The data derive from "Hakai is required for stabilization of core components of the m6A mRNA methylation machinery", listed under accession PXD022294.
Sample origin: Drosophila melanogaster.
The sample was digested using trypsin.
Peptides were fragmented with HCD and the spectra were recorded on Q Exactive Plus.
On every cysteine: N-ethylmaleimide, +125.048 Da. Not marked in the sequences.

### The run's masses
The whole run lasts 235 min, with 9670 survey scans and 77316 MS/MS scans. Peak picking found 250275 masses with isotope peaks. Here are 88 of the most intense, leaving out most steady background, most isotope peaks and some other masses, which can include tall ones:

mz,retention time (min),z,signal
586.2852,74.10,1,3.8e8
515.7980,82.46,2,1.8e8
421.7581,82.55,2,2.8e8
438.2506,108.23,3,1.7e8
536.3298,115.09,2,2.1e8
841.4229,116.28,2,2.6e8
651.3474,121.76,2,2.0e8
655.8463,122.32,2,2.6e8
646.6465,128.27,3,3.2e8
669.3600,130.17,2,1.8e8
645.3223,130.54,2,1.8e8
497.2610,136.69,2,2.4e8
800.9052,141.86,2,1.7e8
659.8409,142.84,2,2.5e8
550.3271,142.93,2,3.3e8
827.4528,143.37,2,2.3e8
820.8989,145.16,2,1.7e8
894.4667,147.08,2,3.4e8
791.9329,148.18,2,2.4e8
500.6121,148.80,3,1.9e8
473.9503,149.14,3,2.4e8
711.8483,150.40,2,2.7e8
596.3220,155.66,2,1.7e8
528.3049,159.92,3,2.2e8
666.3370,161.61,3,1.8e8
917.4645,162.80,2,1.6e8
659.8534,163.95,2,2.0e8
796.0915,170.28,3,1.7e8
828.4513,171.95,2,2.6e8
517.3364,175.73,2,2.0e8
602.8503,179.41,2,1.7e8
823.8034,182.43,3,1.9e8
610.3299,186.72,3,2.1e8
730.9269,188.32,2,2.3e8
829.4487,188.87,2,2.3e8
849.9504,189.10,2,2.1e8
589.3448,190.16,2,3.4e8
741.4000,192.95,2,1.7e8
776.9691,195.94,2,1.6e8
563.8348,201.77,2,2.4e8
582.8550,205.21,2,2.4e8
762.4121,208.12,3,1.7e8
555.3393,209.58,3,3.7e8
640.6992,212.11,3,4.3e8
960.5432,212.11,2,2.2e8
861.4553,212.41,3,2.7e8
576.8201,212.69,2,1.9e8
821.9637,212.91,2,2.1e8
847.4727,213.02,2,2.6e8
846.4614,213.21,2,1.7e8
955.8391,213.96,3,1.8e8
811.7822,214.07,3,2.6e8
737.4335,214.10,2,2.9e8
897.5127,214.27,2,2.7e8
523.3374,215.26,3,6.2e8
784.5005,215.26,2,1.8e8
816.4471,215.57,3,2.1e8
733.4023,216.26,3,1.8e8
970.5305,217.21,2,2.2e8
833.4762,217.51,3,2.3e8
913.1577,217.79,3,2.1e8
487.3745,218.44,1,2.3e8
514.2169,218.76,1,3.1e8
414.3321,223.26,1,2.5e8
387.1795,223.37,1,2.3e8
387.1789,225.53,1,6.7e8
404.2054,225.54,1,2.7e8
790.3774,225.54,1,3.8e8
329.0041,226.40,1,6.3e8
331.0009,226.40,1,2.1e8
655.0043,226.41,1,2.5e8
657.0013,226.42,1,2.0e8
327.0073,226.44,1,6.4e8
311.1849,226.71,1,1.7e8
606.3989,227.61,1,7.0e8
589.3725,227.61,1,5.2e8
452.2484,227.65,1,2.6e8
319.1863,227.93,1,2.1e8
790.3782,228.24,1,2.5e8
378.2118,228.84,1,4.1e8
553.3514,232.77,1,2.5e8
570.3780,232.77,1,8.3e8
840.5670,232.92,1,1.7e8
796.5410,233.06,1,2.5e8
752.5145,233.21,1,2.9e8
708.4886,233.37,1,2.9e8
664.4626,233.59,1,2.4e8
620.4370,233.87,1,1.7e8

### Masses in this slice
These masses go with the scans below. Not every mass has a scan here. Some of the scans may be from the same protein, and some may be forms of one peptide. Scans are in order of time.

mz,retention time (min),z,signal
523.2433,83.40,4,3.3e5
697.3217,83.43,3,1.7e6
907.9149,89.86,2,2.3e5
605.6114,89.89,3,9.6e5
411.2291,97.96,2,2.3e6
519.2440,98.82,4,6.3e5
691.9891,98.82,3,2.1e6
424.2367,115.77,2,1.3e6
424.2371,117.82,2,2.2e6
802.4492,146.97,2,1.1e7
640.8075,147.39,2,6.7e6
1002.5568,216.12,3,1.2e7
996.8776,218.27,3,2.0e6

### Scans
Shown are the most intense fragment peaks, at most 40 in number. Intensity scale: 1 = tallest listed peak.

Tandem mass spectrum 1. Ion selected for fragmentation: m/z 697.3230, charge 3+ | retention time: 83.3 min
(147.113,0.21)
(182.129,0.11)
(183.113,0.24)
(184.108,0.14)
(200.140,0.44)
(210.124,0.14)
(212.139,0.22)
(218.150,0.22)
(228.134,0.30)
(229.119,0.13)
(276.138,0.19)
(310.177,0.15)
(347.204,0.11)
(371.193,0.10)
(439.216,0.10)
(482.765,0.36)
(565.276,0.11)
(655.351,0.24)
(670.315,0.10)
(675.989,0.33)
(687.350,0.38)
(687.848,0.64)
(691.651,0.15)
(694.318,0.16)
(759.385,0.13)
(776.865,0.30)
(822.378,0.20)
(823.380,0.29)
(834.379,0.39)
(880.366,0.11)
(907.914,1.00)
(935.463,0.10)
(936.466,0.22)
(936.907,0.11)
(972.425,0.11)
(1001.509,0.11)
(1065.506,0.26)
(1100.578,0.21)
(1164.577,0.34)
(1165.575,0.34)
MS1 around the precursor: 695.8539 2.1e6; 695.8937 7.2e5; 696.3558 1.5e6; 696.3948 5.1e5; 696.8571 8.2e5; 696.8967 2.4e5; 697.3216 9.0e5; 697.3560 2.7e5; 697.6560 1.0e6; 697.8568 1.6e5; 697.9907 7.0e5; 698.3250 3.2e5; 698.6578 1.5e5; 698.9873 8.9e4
Peaks accounted for: 147.113 y1, 200.140 y2-H2O, 212.139 b2-CH4SO, 218.150 y2, 276.138 b2, 482.765 y8++, 675.989 parent-CH4SO+++, 691.651 parent-NH3+++, 776.865 y13++, 834.379 y14++, 880.366 b14++, 907.914 y15++, 936.907 b15++, 972.425 b16++
Proposed sequence: M[+15.9949]KFDSQEEDERNSFLAK
Reliability: 90%

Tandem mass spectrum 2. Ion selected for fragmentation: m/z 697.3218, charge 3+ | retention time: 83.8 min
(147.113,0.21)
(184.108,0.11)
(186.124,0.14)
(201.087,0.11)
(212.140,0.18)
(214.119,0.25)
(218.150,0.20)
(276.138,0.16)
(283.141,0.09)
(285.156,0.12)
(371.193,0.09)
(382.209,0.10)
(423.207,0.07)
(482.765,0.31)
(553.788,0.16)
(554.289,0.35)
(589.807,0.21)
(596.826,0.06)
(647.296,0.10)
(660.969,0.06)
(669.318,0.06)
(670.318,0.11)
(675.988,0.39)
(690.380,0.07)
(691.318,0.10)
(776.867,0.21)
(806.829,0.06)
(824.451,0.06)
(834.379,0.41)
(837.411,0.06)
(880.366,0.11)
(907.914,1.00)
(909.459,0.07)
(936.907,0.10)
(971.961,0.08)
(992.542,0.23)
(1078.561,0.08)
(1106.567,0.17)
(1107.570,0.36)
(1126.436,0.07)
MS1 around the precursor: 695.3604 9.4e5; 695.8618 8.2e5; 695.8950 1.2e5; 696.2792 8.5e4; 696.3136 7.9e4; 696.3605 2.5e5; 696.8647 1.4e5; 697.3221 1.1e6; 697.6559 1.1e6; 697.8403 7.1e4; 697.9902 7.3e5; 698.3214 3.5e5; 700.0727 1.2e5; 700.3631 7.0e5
The same precursor as scan 1 and at about the same time. The peaks in common include that scan's b14++, b15++, y1, y2, y8++, y13++, y14++ and y15++.
Peaks accounted for: 147.113 y1, 212.140 b2-CH4SO, 218.150 y2, 276.138 b2, 423.207 b3, 482.765 y8++, 669.318 y11++, 675.988 parent-CH4SO+++, 691.318 parent-H2O+++, 776.867 y13++, 806.829 b13++, 834.379 y14++, 880.366 b14++, 907.914 y15++, 936.907 b15++, 971.961 y16++, 1126.436 b9
Proposed sequence: M[+15.9949]KFDSQEEDERNSFLAK
Reliability: 99%

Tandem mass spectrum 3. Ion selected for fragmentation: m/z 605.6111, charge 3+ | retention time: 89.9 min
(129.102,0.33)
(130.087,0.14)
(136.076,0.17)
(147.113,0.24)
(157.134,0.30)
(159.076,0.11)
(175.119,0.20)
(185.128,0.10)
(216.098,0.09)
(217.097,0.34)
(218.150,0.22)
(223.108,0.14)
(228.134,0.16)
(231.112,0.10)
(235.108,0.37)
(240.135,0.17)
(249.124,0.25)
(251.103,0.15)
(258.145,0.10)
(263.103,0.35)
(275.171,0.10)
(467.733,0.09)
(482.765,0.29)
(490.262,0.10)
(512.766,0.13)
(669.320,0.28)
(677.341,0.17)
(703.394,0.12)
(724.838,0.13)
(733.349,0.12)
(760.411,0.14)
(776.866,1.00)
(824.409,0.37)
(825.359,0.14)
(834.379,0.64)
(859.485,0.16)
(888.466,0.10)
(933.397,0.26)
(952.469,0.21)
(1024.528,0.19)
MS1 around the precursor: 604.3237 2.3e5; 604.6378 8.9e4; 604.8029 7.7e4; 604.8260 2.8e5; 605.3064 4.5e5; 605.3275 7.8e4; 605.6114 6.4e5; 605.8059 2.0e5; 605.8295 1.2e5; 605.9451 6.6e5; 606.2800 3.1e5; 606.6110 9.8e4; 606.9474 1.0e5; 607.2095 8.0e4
Relative to scan 2, the neutral mass is about 275.13 Da lighter. Shared peaks include scan 2's y1, y2, y8++, y11++, y13++ and y14++.
Peaks accounted for: 129.102 y1-H2O, 130.087 y1-NH3, 147.113 y1, 157.134 LA-CO internal, 185.128 LA internal, 216.098 SQ internal, 218.150 y2, 235.108 a2, 263.103 b2, 482.765 y8++, 669.320 y11++, 724.838 y12-NH3++, 733.349 y12++, 776.866 y13++, 834.379 y14++
Proposed sequence: FDSQEEDERNSFLAK
Reliability: 99%

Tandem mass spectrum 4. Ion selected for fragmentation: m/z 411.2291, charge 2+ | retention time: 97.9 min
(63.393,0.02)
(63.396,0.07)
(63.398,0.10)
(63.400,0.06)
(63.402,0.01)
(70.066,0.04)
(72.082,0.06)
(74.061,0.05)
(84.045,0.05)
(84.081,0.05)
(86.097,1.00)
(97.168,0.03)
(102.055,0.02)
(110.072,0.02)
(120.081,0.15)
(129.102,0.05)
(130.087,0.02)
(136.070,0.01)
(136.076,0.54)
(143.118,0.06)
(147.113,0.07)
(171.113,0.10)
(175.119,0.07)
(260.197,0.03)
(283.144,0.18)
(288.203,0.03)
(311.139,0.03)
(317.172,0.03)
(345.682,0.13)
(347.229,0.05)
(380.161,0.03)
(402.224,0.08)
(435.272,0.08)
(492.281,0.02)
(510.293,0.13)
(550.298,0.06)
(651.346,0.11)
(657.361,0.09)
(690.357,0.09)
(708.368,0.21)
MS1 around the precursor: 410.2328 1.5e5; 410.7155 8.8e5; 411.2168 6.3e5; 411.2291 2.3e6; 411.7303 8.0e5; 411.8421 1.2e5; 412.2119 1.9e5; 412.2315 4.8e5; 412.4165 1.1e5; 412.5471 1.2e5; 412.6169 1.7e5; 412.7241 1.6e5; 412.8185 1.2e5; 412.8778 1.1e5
Peaks accounted for: 74.061 immonium T, 86.097 immonium L/I, 120.081 immonium F, 143.118 a2, 171.113 b2, 175.119 y1, 288.203 y2, 317.172 y5-H2O++, 345.682 y6-H2O++, 402.224 parent-H2O++, 435.272 y3, 550.298 y4, 651.346 y5, 690.357 y6-H2O, 708.368 y6
Proposed sequence: LGTDFIR
Reliability: 99%

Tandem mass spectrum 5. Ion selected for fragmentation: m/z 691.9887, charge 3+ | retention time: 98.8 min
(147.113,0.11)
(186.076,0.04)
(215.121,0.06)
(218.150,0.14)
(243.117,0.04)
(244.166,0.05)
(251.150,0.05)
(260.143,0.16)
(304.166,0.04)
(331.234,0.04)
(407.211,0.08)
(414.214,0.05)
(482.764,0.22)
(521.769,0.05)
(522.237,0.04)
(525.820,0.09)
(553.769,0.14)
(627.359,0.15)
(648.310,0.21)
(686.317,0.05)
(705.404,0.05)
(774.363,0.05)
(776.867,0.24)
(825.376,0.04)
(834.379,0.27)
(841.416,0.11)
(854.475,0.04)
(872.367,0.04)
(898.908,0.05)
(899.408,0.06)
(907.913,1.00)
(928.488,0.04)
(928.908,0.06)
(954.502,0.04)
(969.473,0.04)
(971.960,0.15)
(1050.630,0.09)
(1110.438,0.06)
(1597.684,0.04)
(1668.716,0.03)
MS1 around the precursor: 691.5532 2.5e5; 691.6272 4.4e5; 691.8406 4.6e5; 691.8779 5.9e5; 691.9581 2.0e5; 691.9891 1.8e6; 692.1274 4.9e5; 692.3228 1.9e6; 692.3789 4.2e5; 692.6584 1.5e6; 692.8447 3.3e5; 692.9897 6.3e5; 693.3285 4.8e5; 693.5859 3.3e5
Compared with scan 2, the neutral mass is about 16.00 Da lighter. The peaks in common include that scan's y1, y2, y8++, y13++, y14++, y15++ and y16++. Shifted by that mass, divided by the ion's charge: scan 2's b2 to 260.143, b3 to 407.211, b9 to 1110.438, b14++ to 872.367, b15++ to 928.908.
Peaks accounted for: 147.113 y1, 218.150 y2, 243.117 b2-NH3, 260.143 b2, 331.234 y3, 407.211 b3, 482.764 y8++, 522.237 b4, 648.310 y16+++, 686.317 parent-NH3+++, 776.867 y13++, 825.376 y14-H2O++, 834.379 y14++, 872.367 b14++, 898.908 y15-H2O++, 899.408 y15-NH3++, 907.913 y15++, 928.908 b15++, 971.960 y16++, 1110.438 b9
Proposed sequence: MKFDSQEEDERNSFLAK
Reliability: 99%

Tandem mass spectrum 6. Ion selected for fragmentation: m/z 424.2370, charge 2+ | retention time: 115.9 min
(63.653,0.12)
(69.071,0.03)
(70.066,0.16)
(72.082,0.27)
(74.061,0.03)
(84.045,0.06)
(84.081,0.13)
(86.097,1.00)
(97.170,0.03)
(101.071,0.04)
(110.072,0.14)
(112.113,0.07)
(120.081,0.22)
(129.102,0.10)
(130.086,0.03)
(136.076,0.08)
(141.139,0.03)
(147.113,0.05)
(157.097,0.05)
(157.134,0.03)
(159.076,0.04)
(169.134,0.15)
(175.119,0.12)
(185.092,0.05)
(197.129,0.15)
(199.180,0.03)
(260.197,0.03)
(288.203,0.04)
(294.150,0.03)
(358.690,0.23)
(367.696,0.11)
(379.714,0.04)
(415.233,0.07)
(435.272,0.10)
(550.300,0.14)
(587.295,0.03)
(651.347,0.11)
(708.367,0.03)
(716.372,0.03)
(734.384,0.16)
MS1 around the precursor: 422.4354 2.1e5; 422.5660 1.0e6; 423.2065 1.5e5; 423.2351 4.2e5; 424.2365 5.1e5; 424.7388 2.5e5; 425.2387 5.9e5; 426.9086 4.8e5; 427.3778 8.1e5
Peaks accounted for: no ion series assigned
Proposed sequence: no confident match

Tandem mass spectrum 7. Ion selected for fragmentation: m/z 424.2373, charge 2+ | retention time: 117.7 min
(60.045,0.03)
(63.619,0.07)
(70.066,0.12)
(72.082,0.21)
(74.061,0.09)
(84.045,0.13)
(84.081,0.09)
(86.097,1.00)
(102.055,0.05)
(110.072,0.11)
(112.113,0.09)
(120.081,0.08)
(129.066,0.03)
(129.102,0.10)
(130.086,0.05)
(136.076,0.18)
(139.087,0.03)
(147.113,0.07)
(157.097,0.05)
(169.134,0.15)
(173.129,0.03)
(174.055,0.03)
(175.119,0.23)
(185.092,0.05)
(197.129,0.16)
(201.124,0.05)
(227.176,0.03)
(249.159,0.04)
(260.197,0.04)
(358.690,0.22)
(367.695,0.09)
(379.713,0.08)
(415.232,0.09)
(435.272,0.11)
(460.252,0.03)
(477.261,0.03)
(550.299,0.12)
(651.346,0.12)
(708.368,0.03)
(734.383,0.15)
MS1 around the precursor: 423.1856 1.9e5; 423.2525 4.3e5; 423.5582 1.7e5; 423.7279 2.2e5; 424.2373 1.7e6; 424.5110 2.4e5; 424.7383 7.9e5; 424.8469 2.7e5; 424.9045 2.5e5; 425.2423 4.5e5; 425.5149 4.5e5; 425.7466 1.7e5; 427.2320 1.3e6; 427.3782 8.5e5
Against scan 4, this peptide measures about 26.02 Da heavier. The peaks in common include scan 4's y1, y3, y4, y5 and y6. Shifted by that mass: that scan's b2 to 197.129.
Peaks accounted for: 74.061 immonium T, 86.097 immonium L/I, 112.113 a1, 120.081 immonium F, 169.134 a2, 175.119 y1, 197.129 b2, 415.232 parent-H2O++, 435.272 y3, 550.299 y4, 651.346 y5, 708.368 y6
Proposed sequence: [+26.0157]-LGTDFIR
Reliability: 65%

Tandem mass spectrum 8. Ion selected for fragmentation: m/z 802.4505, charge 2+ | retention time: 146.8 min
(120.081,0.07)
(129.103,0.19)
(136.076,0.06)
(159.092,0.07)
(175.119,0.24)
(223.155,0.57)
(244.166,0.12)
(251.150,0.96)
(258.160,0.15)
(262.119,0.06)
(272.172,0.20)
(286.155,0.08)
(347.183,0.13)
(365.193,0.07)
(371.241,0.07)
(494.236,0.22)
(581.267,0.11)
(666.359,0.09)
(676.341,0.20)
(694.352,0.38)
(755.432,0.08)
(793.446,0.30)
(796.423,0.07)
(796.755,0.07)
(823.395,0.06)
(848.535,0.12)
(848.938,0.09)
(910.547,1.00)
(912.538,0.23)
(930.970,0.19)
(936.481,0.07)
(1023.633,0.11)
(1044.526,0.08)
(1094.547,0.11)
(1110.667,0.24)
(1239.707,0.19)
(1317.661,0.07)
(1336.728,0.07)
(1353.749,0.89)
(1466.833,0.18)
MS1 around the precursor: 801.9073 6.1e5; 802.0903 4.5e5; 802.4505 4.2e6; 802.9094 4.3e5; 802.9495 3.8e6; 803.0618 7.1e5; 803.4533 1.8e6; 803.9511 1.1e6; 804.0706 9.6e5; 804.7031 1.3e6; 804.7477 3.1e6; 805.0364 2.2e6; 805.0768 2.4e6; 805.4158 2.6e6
Peaks accounted for: 175.119 y1, 223.155 a2, 251.150 b2, 347.183 b3-H2O, 365.193 b3, 494.236 b4, 581.267 b5, 666.359 a6, 676.341 b6-H2O, 694.352 b6, 793.446 parent-H2O++, 910.547 y8, 1023.633 y9, 1110.667 y10, 1239.707 y11, 1336.728 y12-NH3, 1353.749 y12, 1466.833 y13
Proposed sequence: HLNESLPQLNALVR
Reliability: 99%

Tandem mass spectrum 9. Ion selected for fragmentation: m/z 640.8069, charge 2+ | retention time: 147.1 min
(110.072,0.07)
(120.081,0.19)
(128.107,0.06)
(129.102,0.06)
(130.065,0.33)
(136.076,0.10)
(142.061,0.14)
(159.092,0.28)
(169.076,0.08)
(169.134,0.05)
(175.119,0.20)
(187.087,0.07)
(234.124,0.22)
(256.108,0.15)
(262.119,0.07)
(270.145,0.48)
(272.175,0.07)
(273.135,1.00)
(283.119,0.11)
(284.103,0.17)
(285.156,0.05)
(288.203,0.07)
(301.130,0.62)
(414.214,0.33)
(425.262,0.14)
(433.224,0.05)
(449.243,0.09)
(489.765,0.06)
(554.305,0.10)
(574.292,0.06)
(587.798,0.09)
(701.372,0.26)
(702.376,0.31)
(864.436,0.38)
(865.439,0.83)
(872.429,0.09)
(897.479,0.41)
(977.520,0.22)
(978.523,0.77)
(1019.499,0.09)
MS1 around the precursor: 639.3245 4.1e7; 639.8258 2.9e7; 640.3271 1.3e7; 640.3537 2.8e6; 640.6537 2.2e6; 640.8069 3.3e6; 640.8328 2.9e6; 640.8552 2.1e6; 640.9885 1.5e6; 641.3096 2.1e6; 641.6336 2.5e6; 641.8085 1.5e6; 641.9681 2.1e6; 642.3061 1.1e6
Peaks accounted for: 120.081 immonium F, 129.102 y1-H2O, 234.124 a2, 262.119 b2, 872.429 y7, 1019.499 y8
Proposed sequence: NFFGCAQQLK
Reliability: 50%
Likely interfering peptide: NWLYFEHLR (2+, m/z 639.32): 175.119 y1, 288.203 y2, 301.130 b2, 414.214 b3, 425.262 y3, 554.305 y4, 701.372 y5, 864.436 y6, 977.520 y7

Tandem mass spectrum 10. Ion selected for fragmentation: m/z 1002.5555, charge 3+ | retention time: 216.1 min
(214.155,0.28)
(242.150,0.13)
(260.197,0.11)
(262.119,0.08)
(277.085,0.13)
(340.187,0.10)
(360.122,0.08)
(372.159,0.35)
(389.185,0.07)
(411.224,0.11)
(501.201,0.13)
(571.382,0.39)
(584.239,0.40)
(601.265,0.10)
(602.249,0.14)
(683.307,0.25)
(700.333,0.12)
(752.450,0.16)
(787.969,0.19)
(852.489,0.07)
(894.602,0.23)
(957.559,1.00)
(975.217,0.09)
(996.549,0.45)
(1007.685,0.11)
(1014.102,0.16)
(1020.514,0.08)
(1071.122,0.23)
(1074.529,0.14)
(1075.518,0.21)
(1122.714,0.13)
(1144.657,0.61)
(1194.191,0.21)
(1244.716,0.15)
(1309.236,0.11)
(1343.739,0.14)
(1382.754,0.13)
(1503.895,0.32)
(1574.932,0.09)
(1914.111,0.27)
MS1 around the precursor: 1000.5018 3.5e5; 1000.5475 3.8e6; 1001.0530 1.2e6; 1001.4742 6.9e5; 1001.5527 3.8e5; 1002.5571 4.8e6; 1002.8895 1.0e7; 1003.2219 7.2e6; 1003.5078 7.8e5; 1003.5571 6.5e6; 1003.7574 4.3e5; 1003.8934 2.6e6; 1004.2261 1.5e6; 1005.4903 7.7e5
Peaks accounted for: 214.155 a2, 242.150 b2, 260.197 y2, 262.119 FN internal, 277.085 M[+15.9949]E internal, 340.187 PIE internal, 372.159 b3-NH3, 389.185 b3, 411.224 PIEA internal, 501.201 b4-NH3, 571.382 y5, 601.265 b5-H2O, 602.249 b5-NH3, 700.333 b6-H2O, 752.450 y13++, 787.969 y14++, 852.489 y15++, 894.602 y8, 957.559 y17++, 996.549 parent-H2O+++, 1007.685 y9, 1014.102 y18++, 1071.122 y19++, 1074.529 b9-H2O, 1075.518 b9-NH3, 1122.714 y10, 1144.657 y20++, 1194.191 y21++, 1244.716 y22++, 1309.236 y23++, 1382.754 y24++, 1503.895 y13, 1574.932 y14, 1914.111 y17
Proposed sequence: QIM[+15.9949]ETVFNIPIEAPFHDLPLLPTILK
Reliability: 99%

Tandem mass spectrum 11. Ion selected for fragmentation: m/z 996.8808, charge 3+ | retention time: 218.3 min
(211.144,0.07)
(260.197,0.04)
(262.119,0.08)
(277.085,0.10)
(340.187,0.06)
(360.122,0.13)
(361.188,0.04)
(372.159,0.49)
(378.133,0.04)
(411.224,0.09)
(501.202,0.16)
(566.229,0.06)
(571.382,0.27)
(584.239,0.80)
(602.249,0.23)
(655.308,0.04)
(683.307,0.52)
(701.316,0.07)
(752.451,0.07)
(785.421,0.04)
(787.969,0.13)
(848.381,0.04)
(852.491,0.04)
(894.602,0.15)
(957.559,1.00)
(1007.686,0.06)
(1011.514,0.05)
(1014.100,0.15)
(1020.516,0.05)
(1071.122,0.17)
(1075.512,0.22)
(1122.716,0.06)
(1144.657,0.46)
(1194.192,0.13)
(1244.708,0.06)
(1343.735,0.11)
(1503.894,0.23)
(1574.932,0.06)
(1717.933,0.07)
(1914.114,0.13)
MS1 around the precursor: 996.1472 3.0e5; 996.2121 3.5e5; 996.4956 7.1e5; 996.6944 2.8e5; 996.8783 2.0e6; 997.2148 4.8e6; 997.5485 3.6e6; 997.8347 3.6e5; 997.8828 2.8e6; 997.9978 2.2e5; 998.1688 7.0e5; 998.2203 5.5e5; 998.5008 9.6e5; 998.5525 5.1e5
Compared with scan 10, this peptide measures about 17.02 Da lighter. The peaks in common include that scan's y15++, y17, y17++, y18++, y19++, y20++, y21++ and y22++. Shifted by that mass: that scan's b3 to 372.159.
Peaks accounted for: 211.144 IP internal, 260.197 y2, 262.119 FN internal, 277.085 M[+15.9949]E internal, 340.187 PIE internal, 360.122 M[+15.9949]ET-H2O internal, 361.188 VFN internal, 372.159 b3, 378.133 M[+15.9949]ET internal, 411.224 PIEA internal, 501.202 b4, 571.382 y5, 584.239 b5-H2O, 602.249 b5, 683.307 b6-H2O, 701.316 b6, 752.451 y13++, 787.969 y14++, 848.381 b7, 852.491 y15++, 894.602 y8, 957.559 y17++, 1007.686 y9, 1011.514 b9-CH4SO, 1014.100 y18++, 1071.122 y19++, 1075.512 b9, 1122.716 y10, 1144.657 y20++, 1194.192 y21++, 1244.708 y22++, 1503.894 y13, 1574.932 y14, 1914.114 y17
Proposed sequence: [-17.0265]-QIM[+15.9949]ETVFNIPIEAPFHDLPLLPTILK
Reliability: 99%

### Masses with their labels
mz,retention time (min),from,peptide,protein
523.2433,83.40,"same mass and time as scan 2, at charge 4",M[+15.9949]KFDSQEEDERNSFLAK,c11.1
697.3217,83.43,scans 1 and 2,M[+15.9949]KFDSQEEDERNSFLAK,c11.1
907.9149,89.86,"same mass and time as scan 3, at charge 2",FDSQEEDERNSFLAK,c11.1
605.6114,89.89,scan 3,FDSQEEDERNSFLAK,c11.1
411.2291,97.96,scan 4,LGTDFIR,c11.1
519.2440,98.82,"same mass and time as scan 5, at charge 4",MKFDSQEEDERNSFLAK,c11.1
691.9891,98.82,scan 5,MKFDSQEEDERNSFLAK,c11.1
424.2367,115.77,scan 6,unknown,-
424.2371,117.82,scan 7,[+26.0157]-LGTDFIR (uncertain),"c11.1, if the peptide is right"
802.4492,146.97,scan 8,HLNESLPQLNALVR,c11.1
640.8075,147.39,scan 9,NFFGCAQQLK (only a guess),"c11.1, if the peptide is right"
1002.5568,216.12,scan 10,QIM[+15.9949]ETVFNIPIEAPFHDLPLLPTILK,c11.1
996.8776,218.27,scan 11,[-17.0265]-QIM[+15.9949]ETVFNIPIEAPFHDLPLLPTILK,c11.1

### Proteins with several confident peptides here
- Scans 1, 2, 3, 4, 5, 8, 10 and 11: 5 peptides of C11.1, isoform A (c11.1, Q9W350). These scans cover residues 889-921 and 953-983 of its 1742 residues. Scans 7 and 9 may belong here too.